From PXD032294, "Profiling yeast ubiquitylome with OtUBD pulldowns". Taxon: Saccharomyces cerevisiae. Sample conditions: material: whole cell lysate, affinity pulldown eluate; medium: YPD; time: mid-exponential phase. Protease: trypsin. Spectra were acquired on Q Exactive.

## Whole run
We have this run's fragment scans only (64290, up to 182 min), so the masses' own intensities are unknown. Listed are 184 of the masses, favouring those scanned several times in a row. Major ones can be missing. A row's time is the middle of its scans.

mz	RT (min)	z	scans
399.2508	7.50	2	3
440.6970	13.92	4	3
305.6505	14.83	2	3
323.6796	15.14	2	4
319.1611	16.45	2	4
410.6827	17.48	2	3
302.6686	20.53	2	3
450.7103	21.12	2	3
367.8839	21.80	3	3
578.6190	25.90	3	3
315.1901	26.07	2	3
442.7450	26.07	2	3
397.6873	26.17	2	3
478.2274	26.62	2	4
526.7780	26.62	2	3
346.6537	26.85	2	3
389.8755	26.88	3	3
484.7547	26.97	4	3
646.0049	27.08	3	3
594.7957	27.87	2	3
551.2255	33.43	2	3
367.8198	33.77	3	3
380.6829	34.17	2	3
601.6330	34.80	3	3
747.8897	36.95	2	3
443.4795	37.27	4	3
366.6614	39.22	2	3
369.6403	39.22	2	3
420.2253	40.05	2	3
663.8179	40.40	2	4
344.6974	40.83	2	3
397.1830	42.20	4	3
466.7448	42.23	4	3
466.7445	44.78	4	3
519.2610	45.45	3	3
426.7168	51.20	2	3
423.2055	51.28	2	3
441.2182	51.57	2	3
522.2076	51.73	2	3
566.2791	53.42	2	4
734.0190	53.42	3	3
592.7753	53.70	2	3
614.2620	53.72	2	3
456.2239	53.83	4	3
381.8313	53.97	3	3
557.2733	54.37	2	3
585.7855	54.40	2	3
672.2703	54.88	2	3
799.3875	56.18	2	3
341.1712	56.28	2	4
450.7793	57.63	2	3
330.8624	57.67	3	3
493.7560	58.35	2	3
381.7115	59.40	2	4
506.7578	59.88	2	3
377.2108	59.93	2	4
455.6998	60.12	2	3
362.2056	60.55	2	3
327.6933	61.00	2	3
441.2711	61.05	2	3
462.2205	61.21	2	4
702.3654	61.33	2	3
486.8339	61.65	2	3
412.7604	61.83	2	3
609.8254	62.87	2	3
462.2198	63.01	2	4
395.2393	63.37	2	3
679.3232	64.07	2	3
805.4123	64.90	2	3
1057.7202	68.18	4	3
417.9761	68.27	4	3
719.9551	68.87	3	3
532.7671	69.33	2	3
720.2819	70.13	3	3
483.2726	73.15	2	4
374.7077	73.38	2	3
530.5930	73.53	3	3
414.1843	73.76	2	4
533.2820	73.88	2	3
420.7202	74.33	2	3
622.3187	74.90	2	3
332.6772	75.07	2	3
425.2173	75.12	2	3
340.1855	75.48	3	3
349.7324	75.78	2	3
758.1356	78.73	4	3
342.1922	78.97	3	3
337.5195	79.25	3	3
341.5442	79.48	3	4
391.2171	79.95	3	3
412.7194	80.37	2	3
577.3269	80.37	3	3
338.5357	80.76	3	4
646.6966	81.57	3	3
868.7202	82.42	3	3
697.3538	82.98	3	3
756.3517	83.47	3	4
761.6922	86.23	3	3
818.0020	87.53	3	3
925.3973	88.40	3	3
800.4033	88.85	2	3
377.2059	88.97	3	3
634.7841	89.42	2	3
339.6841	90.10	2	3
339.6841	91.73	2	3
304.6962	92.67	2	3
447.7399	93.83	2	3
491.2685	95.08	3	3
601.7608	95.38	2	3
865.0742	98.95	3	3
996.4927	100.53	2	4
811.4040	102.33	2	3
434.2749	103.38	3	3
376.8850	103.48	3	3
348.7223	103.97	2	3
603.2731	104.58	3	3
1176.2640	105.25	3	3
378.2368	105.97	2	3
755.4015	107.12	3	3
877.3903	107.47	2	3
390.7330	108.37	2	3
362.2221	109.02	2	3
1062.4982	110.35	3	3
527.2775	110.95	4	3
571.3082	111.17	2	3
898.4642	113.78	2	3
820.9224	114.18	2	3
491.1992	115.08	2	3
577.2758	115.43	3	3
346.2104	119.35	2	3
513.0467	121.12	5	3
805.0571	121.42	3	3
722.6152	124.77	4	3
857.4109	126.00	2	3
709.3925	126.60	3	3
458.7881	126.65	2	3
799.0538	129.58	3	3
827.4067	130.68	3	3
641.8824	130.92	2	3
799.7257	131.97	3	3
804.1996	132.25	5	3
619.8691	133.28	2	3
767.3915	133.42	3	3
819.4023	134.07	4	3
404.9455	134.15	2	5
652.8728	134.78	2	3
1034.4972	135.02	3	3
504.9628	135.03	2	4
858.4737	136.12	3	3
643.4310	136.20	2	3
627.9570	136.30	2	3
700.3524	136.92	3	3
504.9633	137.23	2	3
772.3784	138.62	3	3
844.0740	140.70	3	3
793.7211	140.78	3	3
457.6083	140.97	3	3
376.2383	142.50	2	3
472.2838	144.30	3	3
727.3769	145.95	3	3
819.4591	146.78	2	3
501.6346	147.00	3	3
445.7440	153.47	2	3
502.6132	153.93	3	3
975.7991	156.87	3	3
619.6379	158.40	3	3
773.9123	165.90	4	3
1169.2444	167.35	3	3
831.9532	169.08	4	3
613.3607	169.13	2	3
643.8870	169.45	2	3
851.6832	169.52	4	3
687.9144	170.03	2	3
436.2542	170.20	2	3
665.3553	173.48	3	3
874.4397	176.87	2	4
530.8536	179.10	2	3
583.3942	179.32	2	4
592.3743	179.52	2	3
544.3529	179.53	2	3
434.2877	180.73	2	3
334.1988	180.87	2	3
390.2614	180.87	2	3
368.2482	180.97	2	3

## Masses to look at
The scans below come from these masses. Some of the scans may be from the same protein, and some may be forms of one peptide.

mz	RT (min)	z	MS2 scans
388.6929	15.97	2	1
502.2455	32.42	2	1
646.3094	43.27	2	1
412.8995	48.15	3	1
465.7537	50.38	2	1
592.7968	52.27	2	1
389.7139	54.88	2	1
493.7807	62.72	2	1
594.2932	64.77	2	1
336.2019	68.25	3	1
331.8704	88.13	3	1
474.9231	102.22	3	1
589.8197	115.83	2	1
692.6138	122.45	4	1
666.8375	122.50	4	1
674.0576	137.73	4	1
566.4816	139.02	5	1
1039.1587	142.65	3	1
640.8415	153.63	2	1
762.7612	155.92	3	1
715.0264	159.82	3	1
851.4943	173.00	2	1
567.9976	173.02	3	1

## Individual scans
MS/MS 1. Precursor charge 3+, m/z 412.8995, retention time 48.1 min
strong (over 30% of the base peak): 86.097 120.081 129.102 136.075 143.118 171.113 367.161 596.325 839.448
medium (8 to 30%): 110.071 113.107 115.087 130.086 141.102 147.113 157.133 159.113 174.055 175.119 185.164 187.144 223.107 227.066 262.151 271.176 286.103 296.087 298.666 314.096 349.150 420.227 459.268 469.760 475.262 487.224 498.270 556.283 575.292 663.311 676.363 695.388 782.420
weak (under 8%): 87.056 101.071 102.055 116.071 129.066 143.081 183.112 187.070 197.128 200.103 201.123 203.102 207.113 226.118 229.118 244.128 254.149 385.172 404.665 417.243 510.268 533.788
Suggested sequence: VAAGVGSVHGINR
Match confidence: high, 99%
Source protein: Protein CASP (COY1, P34237)
Peaks accounted for:
- 86.097: L/I immonium
- 87.056: N immonium
- 110.071: H immonium
- 143.118: a2
- 171.113: b2
- 175.119: y1
- 200.103: internal AAG
- 226.118: internal VGS-H2O
- 244.128: internal VGS
- 298.666: y5 2+
- 420.227: y8 2+
- 459.268: y4
- 469.760: y9 2+
- 498.270: y10 2+
- 533.788: y11 2+
- 596.325: y5
- 695.388: y6
- 782.420: y7
- 839.448: y8

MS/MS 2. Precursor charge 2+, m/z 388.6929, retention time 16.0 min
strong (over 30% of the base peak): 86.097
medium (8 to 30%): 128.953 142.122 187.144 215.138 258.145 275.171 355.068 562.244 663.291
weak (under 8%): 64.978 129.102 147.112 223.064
Suggested sequence: LTGDDQK
Match confidence: high, 99%
Source protein: Small ribosomal subunit protein RACK1 (ASC1, P38011)
Peaks accounted for:
- 86.097: L/I immonium
- 129.102: y1-H2O
- 147.112: y1
- 187.144: a2
- 215.138: b2
- 258.145: y2-NH3
- 275.171: y2
- 562.244: y5
- 663.291: y6

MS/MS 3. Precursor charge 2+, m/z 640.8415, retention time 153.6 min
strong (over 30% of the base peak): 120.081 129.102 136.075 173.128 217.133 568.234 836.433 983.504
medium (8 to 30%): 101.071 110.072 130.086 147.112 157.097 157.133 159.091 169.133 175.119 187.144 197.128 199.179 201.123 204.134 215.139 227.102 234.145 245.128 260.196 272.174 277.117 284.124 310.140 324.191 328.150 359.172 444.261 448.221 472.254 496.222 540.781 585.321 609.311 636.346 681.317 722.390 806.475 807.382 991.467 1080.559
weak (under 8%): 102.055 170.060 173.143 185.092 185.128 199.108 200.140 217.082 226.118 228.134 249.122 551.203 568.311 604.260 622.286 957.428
Suggested sequence: TVPFNIIC[+45.9877]LSK
Match confidence: high, 99%
Source protein: N-acetylglucosaminyl-phosphatidylinositol de-N-acetylase (GPI12, P23797)
Peaks accounted for:
- 120.081: F immonium
- 129.102: y1-H2O
- 130.086: y1-NH3
- 147.112: y1
- 169.133: internal VP-CO
- 173.128: a2
- 197.128: internal VP
- 200.140: internal NI-CO
- 201.123: b2
- 217.133: internal PF-CO
- 228.134: internal NI
- 234.145: y2
- 245.128: internal PF
- 359.172: internal PFN
- 472.254: internal PFNI
- 496.222: y4
- 540.781: y9 2+
- 609.311: y5
- 722.390: y6
- 836.433: y7
- 983.504: y8
- 1080.559: y9

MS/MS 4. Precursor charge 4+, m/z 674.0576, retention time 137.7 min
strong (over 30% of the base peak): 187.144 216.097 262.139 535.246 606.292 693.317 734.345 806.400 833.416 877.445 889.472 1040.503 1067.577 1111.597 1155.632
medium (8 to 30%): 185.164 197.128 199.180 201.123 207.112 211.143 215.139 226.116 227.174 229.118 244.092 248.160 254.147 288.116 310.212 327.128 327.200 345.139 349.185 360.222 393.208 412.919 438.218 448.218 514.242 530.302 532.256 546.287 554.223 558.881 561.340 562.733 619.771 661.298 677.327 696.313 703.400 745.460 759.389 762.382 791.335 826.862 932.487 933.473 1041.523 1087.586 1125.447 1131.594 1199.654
Suggested sequence: GHSHIVQDC[+45.9877]TLTADGAYALSASWDK selected as M+1
Match confidence: high, 99%
Source protein: Small ribosomal subunit protein RACK1 (ASC1, P38011)
Peaks accounted for:
- 187.144: internal TL-CO
- 197.128: internal TL-H2O
- 201.123: internal LS
- 215.139: internal TL
- 216.097: y3-NH3 2+
- 244.092: internal QD
- 262.139: y2
- 288.116: internal TAD
- 345.139: internal TADG
- 448.218: y3
- 514.242: b5-H2O
- 532.256: b5
- 535.246: y4
- 554.223: b10-NH3 2+
- 562.733: b10 2+
- 606.292: y5
- 693.317: y6
- 696.313: b20 3+
- 759.389: b7
- 791.335: b15 2+
- 806.400: y7
- 826.862: b16 2+
- 877.445: y8
- 1040.503: y9

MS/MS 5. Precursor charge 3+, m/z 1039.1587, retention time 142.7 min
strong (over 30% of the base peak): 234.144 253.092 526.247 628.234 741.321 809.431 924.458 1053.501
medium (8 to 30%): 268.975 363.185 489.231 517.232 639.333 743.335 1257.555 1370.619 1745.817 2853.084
Suggested sequence: DHPDYIPGTFNIYSSQNLEN[+0.9840]GIIYESK
Match confidence: fairly high, 90%
Source protein: Protein HOL1 (HOL1, P53389)
Peaks accounted for:
- 234.144: y2
- 253.092: b2
- 363.185: y3
- 489.231: internal PDYI
- 526.247: y4
- 628.234: b5
- 639.333: y5
- 741.321: b6
- 809.431: y7
- 924.458: y8
- 1053.501: y9
- 1257.555: b11
- 1370.619: b12
- 1745.817: y15

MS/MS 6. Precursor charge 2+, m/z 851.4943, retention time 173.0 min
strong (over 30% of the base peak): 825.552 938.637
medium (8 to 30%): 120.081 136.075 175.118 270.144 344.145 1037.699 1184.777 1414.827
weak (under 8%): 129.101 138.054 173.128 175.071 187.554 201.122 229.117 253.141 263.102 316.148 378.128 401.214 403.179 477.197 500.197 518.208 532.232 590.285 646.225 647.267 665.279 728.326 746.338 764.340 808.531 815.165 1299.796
Suggested sequence: SSLDDFVIPLTILLR
Match confidence: high, 99%
Source protein: Uncharacterized protein YGR122W (YGR122W, P53272)
Peaks accounted for:
- 120.081: F immonium
- 173.128: internal SL-CO
- 175.071: b2
- 175.118: y1
- 201.122: internal SL
- 229.117: internal LD
- 263.102: internal DF
- 270.144: b3-H2O
- 316.148: internal SLD
- 344.145: internal LDD
- 378.128: internal DDF
- 403.179: b4
- 477.197: internal DDFV
- 500.197: b5-H2O
- 518.208: b5
- 647.267: b6-H2O
- 665.279: b6
- 746.338: b7-H2O
- 764.340: b7
- 808.531: y7-NH3
- 825.552: y7
- 938.637: y8
- 1037.699: y9
- 1184.777: y10
- 1299.796: y11
- 1414.827: y12

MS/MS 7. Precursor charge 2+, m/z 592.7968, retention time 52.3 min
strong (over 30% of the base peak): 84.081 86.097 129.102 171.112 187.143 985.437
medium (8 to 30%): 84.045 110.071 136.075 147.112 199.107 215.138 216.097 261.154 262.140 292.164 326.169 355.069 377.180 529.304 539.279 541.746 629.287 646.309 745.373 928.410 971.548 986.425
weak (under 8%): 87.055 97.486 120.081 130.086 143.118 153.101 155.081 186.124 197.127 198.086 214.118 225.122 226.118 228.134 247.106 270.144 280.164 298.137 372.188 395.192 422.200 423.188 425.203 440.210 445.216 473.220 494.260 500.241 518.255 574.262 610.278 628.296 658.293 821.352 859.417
Suggested sequence: [-17.0265]-QLTNVQEQNK
Match confidence: high, 99%
Source protein: Protein CASP (COY1, P34237)
Peaks accounted for:
- 84.045: a1
- 84.081: K-NH3 immonium
- 86.097: L/I immonium
- 87.055: N immonium
- 129.102: y1-H2O
- 130.086: y1-NH3
- 147.112: y1
- 197.127: a2
- 225.122: b2
- 261.154: y2
- 326.169: b3
- 372.188: y3-NH3
- 422.200: b4-H2O
- 423.188: b4-NH3
- 440.210: b4
- 500.241: y4-H2O
- 518.255: y4
- 539.279: b5
- 628.296: y5-H2O
- 629.287: y5-NH3
- 646.309: y5
- 745.373: y6
- 859.417: y7

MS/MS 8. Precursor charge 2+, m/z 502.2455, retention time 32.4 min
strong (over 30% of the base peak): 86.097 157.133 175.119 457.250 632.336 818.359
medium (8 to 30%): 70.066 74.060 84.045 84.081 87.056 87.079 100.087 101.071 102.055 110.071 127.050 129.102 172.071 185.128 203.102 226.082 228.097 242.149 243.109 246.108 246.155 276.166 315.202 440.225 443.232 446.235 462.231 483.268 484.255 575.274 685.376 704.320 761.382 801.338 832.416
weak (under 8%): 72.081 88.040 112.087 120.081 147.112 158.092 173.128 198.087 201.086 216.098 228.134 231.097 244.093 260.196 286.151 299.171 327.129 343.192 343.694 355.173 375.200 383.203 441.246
Suggested sequence: GNAEGLGETR
Match confidence: fairly high, 90%
Source protein: N-acetylglucosaminyl-phosphatidylinositol de-N-acetylase (GPI12, P23797)
Peaks accounted for:
- 74.060: T immonium
- 84.045: E-H2O immonium
- 86.097: L/I immonium
- 87.056: N immonium
- 102.055: E immonium
- 112.087: R-NH3 immonium
- 158.092: y1-NH3
- 172.071: b2
- 175.119: y1
- 226.082: b3-NH3
- 228.134: internal GLG
- 243.109: b3
- 276.166: y2
- 462.231: y4
- 632.336: y6
- 761.382: y7
- 832.416: y8

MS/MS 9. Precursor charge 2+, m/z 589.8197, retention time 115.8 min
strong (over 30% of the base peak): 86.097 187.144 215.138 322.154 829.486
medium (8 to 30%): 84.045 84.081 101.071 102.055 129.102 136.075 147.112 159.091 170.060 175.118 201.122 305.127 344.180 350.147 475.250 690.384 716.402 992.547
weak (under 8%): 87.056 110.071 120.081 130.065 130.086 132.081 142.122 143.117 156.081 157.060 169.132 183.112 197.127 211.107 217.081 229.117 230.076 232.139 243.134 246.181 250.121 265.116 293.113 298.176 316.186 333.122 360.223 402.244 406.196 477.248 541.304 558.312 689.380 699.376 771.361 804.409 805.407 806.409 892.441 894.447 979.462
Suggested sequence: WYLQSVNLR
Match confidence: high, 99%
Source protein: Protein HOL1 (HOL1, P53389)
Peaks accounted for:
- 84.045: Q-NH3 immonium
- 86.097: L/I immonium
- 87.056: N immonium
- 101.071: Q immonium
- 136.075: Y immonium
- 159.091: W immonium
- 175.118: y1
- 322.154: a2
- 350.147: b2
- 402.244: y3
- 699.376: y6-NH3
- 716.402: y6
- 829.486: y7
- 992.547: y8

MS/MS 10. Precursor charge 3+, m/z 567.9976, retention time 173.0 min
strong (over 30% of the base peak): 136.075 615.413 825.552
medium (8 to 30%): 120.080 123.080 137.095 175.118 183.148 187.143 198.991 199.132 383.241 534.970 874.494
Suggested sequence: SSLDDFVIPLTILLR
Match confidence: low, 60%
Source protein: Uncharacterized protein YGR122W (YGR122W, P53272), if the peptide is right
Peaks accounted for:
- 120.080: F immonium
- 175.118: y1
- 615.413: y5
- 825.552: y7

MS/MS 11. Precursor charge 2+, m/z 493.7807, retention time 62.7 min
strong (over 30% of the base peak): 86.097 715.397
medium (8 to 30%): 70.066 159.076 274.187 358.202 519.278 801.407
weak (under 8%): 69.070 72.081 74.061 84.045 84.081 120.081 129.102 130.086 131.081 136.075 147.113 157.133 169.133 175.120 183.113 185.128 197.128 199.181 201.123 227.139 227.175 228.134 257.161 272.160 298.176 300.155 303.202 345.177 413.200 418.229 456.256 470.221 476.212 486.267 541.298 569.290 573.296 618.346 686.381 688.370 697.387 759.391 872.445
Suggested sequence: TGLPVTDGVK
Match confidence: high, 99%
Source protein: Oxygen-dependent coproporphyrinogen-III oxidase (HEM13, P11353)
Peaks accounted for:
- 70.066: P immonium
- 72.081: V immonium
- 74.061: a1
- 84.081: K-NH3 immonium
- 86.097: L/I immonium
- 129.102: y1-H2O
- 130.086: y1-NH3
- 131.081: a2
- 147.113: y1
- 159.076: b2
- 169.133: internal PV-CO
- 183.113: internal VT-H2O
- 197.128: internal PV
- 201.123: internal VT
- 272.160: b3
- 298.176: internal PVT
- 303.202: y3
- 358.202: y7 2+
- 413.200: internal PVTD
- 418.229: y4
- 470.221: internal PVTDG
- 519.278: y5
- 569.290: internal PVTDGV
- 618.346: y6
- 697.387: y7-H2O
- 715.397: y7

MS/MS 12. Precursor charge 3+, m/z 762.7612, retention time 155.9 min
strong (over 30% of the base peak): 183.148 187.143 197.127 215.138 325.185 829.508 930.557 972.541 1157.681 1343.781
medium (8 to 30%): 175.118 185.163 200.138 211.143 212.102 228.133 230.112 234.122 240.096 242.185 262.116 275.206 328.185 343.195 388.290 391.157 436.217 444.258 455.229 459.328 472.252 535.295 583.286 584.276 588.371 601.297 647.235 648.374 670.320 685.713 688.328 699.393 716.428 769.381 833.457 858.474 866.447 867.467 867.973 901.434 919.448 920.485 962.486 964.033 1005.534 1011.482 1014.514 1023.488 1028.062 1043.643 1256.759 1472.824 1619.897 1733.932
Suggested sequence: LTQPINFESVNITLQEALKK
Match confidence: high, 99%
Source protein: Ubiquitin carboxyl-terminal hydrolase 15 (UBP15, P50101)
Peaks accounted for:
- 183.148: internal PI-CO
- 187.143: a2
- 197.127: b2-H2O
- 200.138: internal IN-CO
- 211.143: internal PI
- 212.102: internal TQ-H2O
- 215.138: b2
- 228.133: internal IN
- 230.112: internal TQ
- 234.122: internal NF-CO
- 242.185: internal LK
- 262.116: internal NF
- 275.206: y2
- 325.185: b3-H2O
- 343.195: b3
- 388.290: y3
- 391.157: internal NFE
- 459.328: y4
- 472.252: internal PINF
- 588.371: y5
- 601.297: internal PINFE
- 688.328: internal PINFES
- 699.393: y6-NH3
- 716.428: y6
- 829.508: y7
- 858.474: y15-H2O 2+
- 867.467: y15 2+
- 867.973: y15 2+ iso1
- 930.557: y8
- 964.033: y17-NH3 2+
- 972.541: y17 2+
- 1028.062: y18-NH3 2+
- 1043.643: y9
- 1157.681: y10
- 1256.759: y11
- 1343.781: y12
- 1472.824: y13
- 1619.897: y14
- 1733.932: y15

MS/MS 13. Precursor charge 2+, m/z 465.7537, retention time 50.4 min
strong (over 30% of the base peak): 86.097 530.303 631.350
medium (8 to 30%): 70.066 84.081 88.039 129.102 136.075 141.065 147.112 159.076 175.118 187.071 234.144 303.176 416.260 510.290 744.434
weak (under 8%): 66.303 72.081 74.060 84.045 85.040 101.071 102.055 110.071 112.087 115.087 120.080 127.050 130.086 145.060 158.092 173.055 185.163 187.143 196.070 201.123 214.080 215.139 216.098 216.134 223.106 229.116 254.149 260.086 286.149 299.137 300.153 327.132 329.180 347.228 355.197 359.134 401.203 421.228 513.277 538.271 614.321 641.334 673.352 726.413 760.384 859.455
Suggested sequence: ADLTNLQR
Match confidence: high, 99%
Source protein: Protein CASP (COY1, P34237)
Peaks accounted for:
- 74.060: T immonium
- 84.045: Q-NH3 immonium
- 86.097: L/I immonium
- 88.039: D immonium
- 101.071: Q immonium
- 112.087: R-NH3 immonium
- 158.092: y1-NH3
- 159.076: a2
- 175.118: y1
- 187.071: b2
- 187.143: internal LT-CO
- 201.123: internal DL-CO
- 215.139: internal LT
- 216.098: internal TN
- 229.116: internal DL
- 286.149: y2-NH3
- 300.153: b3
- 303.176: y2
- 329.180: internal LTN
- 401.203: b4
- 416.260: y3
- 421.228: y7-H2O 2+
- 513.277: y4-NH3
- 530.303: y4
- 614.321: y5-NH3
- 631.350: y5
- 744.434: y6
- 859.455: y7
Another precursor seems to contribute: DGSYYLSK [z=2] - y1 147.112, b2 173.055, y2 234.144, b3 260.086, y3 347.228, y4 510.290, y5 673.352, y6 760.384

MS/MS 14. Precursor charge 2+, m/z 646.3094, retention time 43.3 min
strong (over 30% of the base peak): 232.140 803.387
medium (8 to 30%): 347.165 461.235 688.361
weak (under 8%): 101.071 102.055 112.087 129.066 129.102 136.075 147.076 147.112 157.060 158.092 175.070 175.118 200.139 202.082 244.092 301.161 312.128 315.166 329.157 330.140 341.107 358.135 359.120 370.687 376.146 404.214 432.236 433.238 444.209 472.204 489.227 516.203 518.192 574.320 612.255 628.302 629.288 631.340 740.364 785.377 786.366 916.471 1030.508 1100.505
Suggested sequence: SSSNLN[+0.9840]GGLGGAEK
Match confidence: high, 99%
Source protein: Protein CASP (COY1, P34237)
Peaks accounted for:
- 102.055: E immonium
- 129.102: y1-H2O
- 147.076: a2
- 147.112: y1
- 157.060: b2-H2O
- 175.070: b2
- 244.092: b3-H2O
- 315.166: internal SNL
- 358.135: b4-H2O
- 359.120: b4-NH3
- 376.146: b4
- 404.214: y4
- 444.209: y5-NH3
- 461.235: y5
- 472.204: b5-NH3
- 489.227: b5
- 574.320: y6
- 631.340: y7
- 688.361: y8
- 785.377: y9-H2O
- 786.366: y9-NH3
- 803.387: y9
- 916.471: y10
- 1030.508: y11

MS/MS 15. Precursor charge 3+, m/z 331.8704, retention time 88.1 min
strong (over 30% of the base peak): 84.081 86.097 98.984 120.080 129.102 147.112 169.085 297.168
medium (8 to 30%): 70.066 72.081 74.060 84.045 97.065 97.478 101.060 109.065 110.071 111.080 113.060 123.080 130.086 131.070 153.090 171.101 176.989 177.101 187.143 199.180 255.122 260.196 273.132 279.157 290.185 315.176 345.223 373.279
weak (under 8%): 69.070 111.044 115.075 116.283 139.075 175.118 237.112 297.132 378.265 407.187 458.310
Suggested sequence: KYDLTLLK
Match confidence: fairly high, 85%
Source protein: Mitotic spindle checkpoint component MAD2 (MAD2, P40958)
Peaks accounted for:
- 74.060: y1 2+
- 84.081: K-NH3 immonium
- 86.097: L/I immonium
- 129.102: y1-H2O
- 130.086: y1-NH3
- 147.112: y1
- 187.143: y3 2+
- 260.196: y2
- 373.279: y3
- 407.187: b3

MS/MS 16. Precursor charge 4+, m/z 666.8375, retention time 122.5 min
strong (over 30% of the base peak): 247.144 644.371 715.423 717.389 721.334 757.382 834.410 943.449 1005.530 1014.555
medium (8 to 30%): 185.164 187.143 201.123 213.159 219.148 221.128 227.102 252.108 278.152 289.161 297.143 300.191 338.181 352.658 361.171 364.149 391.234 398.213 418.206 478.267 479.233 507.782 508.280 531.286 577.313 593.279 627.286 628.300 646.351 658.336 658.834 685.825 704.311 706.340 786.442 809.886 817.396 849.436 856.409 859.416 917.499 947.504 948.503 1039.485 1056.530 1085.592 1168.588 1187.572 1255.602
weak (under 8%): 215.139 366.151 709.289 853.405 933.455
Suggested sequence: NHNLNQIIVTFDSYGVSNHINHK
Match confidence: high, 99%
Source protein: N-acetylglucosaminyl-phosphatidylinositol de-N-acetylase (GPI12, P23797)
Peaks accounted for:
- 252.108: b2
- 297.143: b5 2+
- 352.658: b6-NH3 2+
- 361.171: b6 2+
- 364.149: internal TFD
- 366.151: b3
- 398.213: y3
- 479.233: b4
- 593.279: b5
- 685.825: y12 2+
- 704.311: b6-NH3
- 721.334: b6
- 809.886: y14 2+
- 817.396: b7-NH3
- 834.410: b7
- 849.436: y7
- 859.416: y15 2+
- 943.449: b17-NH3 2+
- 947.504: b8
- 948.503: y8
- 1005.530: y9
- 1168.588: y10
- 1255.602: y11
Another precursor seems to contribute: KSEDFVFGESSAALLENR [z=3] - y2 289.161, y3 418.206, y4 531.286, y5 644.371, b6 706.340, y7 786.442, b7 853.405

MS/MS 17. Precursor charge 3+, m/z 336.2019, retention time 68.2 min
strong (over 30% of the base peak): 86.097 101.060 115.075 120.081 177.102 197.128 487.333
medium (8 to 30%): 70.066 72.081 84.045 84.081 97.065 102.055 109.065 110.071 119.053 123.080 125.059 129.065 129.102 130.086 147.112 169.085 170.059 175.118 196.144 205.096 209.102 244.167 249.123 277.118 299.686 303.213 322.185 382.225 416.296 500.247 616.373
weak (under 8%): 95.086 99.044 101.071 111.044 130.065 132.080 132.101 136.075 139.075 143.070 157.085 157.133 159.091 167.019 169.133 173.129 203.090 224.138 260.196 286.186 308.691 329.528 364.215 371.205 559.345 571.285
Suggested sequence: KYVELGGLK
Match confidence: low, 40%
Source protein: Suppressor of HU sensitivity involved in recombination protein 1 (SHU1, P38751), if the peptide is right
Peaks accounted for:
- 72.081: V immonium
- 84.045: E-H2O immonium
- 84.081: K-NH3 immonium
- 86.097: L/I immonium
- 102.055: E immonium
- 129.102: y1-H2O
- 130.086: y1-NH3
- 136.075: Y immonium
- 147.112: y1
- 244.167: y5 2+
- 260.196: y2
- 299.686: y6-H2O 2+
- 308.691: y6 2+
- 487.333: y5
- 616.373: y6

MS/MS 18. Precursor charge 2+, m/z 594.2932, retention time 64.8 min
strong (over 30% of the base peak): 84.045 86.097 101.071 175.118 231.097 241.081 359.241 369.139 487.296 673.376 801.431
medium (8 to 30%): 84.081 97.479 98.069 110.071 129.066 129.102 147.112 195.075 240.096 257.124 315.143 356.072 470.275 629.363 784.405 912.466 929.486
Suggested sequence: EEQQWQAIR
Match confidence: high, 99%
Source protein: Oxygen-dependent coproporphyrinogen-III oxidase (HEM13, P11353)
Peaks accounted for:
- 84.045: E-H2O immonium
- 86.097: L/I immonium
- 101.071: Q immonium
- 175.118: y1
- 231.097: a2
- 241.081: b2-H2O
- 257.124: internal QQ
- 315.143: internal QW
- 359.241: y3
- 369.139: b3-H2O
- 470.275: y4-NH3
- 487.296: y4
- 673.376: y5
- 784.405: y6-NH3
- 801.431: y6
- 912.466: y7-NH3
- 929.486: y7

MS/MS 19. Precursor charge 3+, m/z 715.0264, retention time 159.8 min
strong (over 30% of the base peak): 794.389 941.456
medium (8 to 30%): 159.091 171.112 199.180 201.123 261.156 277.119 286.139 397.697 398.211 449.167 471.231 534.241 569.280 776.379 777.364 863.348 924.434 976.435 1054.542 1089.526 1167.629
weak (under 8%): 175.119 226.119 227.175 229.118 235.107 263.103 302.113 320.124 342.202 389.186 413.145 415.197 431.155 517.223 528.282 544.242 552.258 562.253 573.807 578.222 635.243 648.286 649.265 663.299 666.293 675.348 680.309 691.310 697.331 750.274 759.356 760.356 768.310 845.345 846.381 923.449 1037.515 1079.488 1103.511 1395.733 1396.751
Suggested sequence: IGDFEWDILLFPQGNHNK
Match confidence: high, 99%
Source protein: Ubiquitin carboxyl-terminal hydrolase 15 (UBP15, P50101)
Peaks accounted for:
- 159.091: W immonium
- 171.112: b2
- 199.180: internal IL-CO
- 201.123: internal DI-CO
- 226.119: internal PQ
- 227.175: internal IL
- 229.118: internal DI
- 235.107: internal DF-CO
- 261.156: y2
- 263.103: internal DF
- 277.119: internal FE
- 286.139: b3
- 302.113: internal WD
- 320.124: internal GDF
- 342.202: internal DIL
- 389.186: y7-NH3 2+
- 397.697: y7 2+
- 398.211: y3
- 413.145: internal EWD-H2O
- 415.197: b4-H2O
- 431.155: internal EWD
- 449.167: internal GDFE
- 471.231: y8 2+
- 528.282: internal WDIL
- 534.241: internal PQGNH
- 544.242: b5-H2O
- 552.258: y5-NH3
- 562.253: b5
- 569.280: y5
- 578.222: internal DFEW
- 648.286: internal PQGNHN
- 680.309: y6-NH3
- 697.331: y6
- 777.364: y7-NH3
- 794.389: y7
- 845.345: b7-H2O
- 863.348: b7
- 924.434: y8-NH3
- 941.456: y8
- 976.435: b8
- 1037.515: y9-NH3
- 1054.542: y9
- 1089.526: b9
- 1167.629: y10
- 1395.733: y12

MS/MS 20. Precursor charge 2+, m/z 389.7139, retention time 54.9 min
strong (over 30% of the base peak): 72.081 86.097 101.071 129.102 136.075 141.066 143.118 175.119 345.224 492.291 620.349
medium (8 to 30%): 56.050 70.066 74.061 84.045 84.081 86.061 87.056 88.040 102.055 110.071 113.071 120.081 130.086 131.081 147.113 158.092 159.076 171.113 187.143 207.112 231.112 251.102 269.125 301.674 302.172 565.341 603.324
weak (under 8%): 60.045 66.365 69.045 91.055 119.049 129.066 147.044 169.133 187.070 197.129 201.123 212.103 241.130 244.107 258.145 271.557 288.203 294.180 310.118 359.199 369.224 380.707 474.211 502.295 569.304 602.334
Suggested sequence: GTQFGLR
Match confidence: high, 99%
Source protein: Oxygen-dependent coproporphyrinogen-III oxidase (HEM13, P11353)
Peaks accounted for:
- 74.061: T immonium
- 84.045: Q-NH3 immonium
- 86.097: L/I immonium
- 101.071: Q immonium
- 120.081: F immonium
- 131.081: a2
- 141.066: b2-H2O
- 158.092: y1-NH3
- 159.076: b2
- 175.119: y1
- 269.125: b3-H2O
- 288.203: y2
- 345.224: y3
- 380.707: precursor-H2O 2+
- 492.291: y4
- 603.324: y5-NH3
- 620.349: y5

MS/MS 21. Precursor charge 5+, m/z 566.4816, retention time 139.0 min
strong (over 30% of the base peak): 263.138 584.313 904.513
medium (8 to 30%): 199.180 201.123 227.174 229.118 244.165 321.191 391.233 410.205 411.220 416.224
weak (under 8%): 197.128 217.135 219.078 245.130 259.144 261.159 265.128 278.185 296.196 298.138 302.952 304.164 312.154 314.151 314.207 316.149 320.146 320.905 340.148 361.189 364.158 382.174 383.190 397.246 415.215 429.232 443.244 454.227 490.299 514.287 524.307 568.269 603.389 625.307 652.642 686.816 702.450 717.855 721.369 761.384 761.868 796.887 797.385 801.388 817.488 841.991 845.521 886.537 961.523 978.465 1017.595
Suggested sequence: VESILMSLPEHASWLYNHHPAPGSR
Match confidence: fairly high, 90%
Source protein: Oxygen-dependent coproporphyrinogen-III oxidase (HEM13, P11353)
Peaks accounted for:
- 201.123: a2
- 229.118: b2
- 296.196: internal SIL-H2O
- 298.138: b3-H2O
- 314.207: internal SIL
- 316.149: b3
- 361.189: y7 2+
- 364.158: internal PEH
- 411.220: b4-H2O
- 416.224: y4
- 429.232: b4
- 524.307: b5-H2O
- 568.269: y10 2+
- 584.313: y6
- 652.642: y17 3+
- 717.855: y12 2+
- 721.369: y7
- 796.887: y14 2+
- 797.385: y14 2+ iso1
- 978.465: y17 2+

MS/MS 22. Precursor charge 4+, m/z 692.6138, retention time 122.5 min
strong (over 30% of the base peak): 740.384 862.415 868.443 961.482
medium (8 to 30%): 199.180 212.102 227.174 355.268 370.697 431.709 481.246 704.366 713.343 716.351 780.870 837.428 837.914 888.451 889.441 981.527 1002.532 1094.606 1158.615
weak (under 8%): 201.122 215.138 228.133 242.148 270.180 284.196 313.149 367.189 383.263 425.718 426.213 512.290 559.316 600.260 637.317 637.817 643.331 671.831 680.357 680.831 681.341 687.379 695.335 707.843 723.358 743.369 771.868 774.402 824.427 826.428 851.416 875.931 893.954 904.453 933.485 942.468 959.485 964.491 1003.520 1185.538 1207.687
Suggested sequence: HNRPEVEVPNTSAELLLQPMHISR
Match confidence: high, 99%
Source protein: Actin-related protein 2/3 complex subunit 4 (ARC19, P33204)
Peaks accounted for:
- 199.180: internal LL-CO
- 201.122: internal IS
- 212.102: internal PN
- 227.174: internal LL
- 242.148: internal LQ
- 313.149: internal PNT
- 367.189: b6 2+
- 370.697: y6 2+
- 425.718: y7-H2O 2+
- 426.213: y7-NH3 2+
- 431.709: b7 2+
- 481.246: b8 2+
- 512.290: y4
- 600.260: internal PNTSAE
- 637.317: b11 2+
- 637.817: b11 2+ iso1
- 643.331: y5
- 671.831: b12-H2O 2+
- 680.831: b12 2+
- 707.843: b13-NH3 2+
- 716.351: b13 2+
- 723.358: y6-NH3
- 740.384: y6
- 771.868: b14-H2O 2+
- 780.870: b14 2+
- 851.416: y7-NH3
- 862.415: b7
- 868.443: y7
- 893.954: b16 2+
- 933.485: a8
- 961.482: b8
- 964.491: y8-NH3
- 981.527: y8
- 1094.606: y9
- 1207.687: y10

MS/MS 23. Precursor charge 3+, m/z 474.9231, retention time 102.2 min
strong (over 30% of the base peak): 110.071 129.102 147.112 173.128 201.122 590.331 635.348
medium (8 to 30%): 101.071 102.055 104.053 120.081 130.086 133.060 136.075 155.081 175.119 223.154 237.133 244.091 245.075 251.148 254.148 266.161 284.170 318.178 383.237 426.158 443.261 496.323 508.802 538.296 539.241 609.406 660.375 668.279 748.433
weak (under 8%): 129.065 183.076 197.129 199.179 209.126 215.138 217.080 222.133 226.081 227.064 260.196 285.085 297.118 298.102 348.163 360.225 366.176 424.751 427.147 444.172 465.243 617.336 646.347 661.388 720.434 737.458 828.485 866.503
Suggested sequence: QADEIEQILVHK
Match confidence: fairly high, 90%
Alternatives: QDAEIEQILVHK [very low, 10%]
Source protein: Actin-related protein 2/3 complex subunit 4 (ARC19, P33204)
Peaks accounted for (best match):
- 101.071: a1
- 102.055: E immonium
- 110.071: H immonium
- 129.102: y1-H2O
- 130.086: y1-NH3
- 147.112: y1
- 183.076: b2-NH3
- 266.161: y2-H2O
- 284.170: y2
- 297.118: b3-H2O
- 298.102: b3-NH3
- 383.237: y3
- 424.751: y7-H2O 2+
- 426.158: b4-H2O
- 427.147: b4-NH3
- 444.172: b4
- 496.323: y4
- 539.241: b5-H2O
- 609.406: y5
- 668.279: b6-H2O
- 720.434: y6-NH3
- 737.458: y6
- 866.503: y7

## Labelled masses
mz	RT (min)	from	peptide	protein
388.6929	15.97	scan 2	LTGDDQK	ASC1
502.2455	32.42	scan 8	GNAEGLGETR	GPI12
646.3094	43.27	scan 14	SSSNLN[+0.9840]GGLGGAEK	COY1
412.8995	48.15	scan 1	VAAGVGSVHGINR	COY1
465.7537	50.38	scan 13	ADLTNLQR	COY1
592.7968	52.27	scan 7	[-17.0265]-QLTNVQEQNK	COY1
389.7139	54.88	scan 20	GTQFGLR	HEM13
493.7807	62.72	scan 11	TGLPVTDGVK	HEM13
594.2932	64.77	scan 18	EEQQWQAIR	HEM13
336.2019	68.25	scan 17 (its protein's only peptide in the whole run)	KYVELGGLK (only a guess)	SHU1, if the peptide is right (rests on one peptide)
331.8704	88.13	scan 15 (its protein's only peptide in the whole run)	KYDLTLLK	MAD2 (rests on one peptide)
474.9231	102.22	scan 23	QADEIEQILVHK	ARC19
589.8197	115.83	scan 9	WYLQSVNLR	HOL1
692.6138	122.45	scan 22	HNRPEVEVPNTSAELLLQPMHISR	ARC19
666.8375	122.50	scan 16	NHNLNQIIVTFDSYGVSNHINHK	GPI12
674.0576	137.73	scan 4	GHSHIVQDC[+45.9877]TLTADGAYALSASWDK selected as M+1	ASC1
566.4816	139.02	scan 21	VESILMSLPEHASWLYNHHPAPGSR	HEM13
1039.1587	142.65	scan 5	DHPDYIPGTFNIYSSQNLEN[+0.9840]GIIYESK	HOL1
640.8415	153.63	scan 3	TVPFNIIC[+45.9877]LSK	GPI12
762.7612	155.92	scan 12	LTQPINFESVNITLQEALKK	UBP15
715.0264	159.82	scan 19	IGDFEWDILLFPQGNHNK	UBP15
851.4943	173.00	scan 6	SSLDDFVIPLTILLR	YGR122W
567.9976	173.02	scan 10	SSLDDFVIPLTILLR (uncertain)	YGR122W, if the peptide is right

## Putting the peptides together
- Scans 1, 7, 13 and 14: 4 peptides of Protein CASP (COY1, P34237). These scans cover residues 16-23, 190-199 and 653-679 of its 679 residues.
- Scans 2 and 4: 2 peptides of Small ribosomal subunit protein RACK1 (ASC1, P38011). These scans cover residues 47-53 and 63-87 of its 319 residues.
- Scans 3, 8 and 16: 3 peptides of N-acetylglucosaminyl-phosphatidylinositol de-N-acetylase (GPI12, P23797). These scans cover residues 85-105 and 155-177 of its 304 residues.
- Scans 5 and 9: 2 peptides of Protein HOL1 (HOL1, P53389). These scans cover residues 8-34 and 575-583 of its 586 residues.
- Scans 11, 18, 20 and 21: 4 peptides of Oxygen-dependent coproporphyrinogen-III oxidase (HEM13, P11353). These scans cover residues 101-110, 254-262, 276-282 and 288-312 of its 328 residues.
- Scans 12 and 19: 2 peptides of Ubiquitin carboxyl-terminal hydrolase 15 (UBP15, P50101). These scans cover residues 64-81 and 663-682 of its 1230 residues.
- Scans 22 and 23: 2 peptides of Actin-related protein 2/3 complex subunit 4 (ARC19, P33204). These scans cover residues 33-56 and 79-90 of its 171 residues.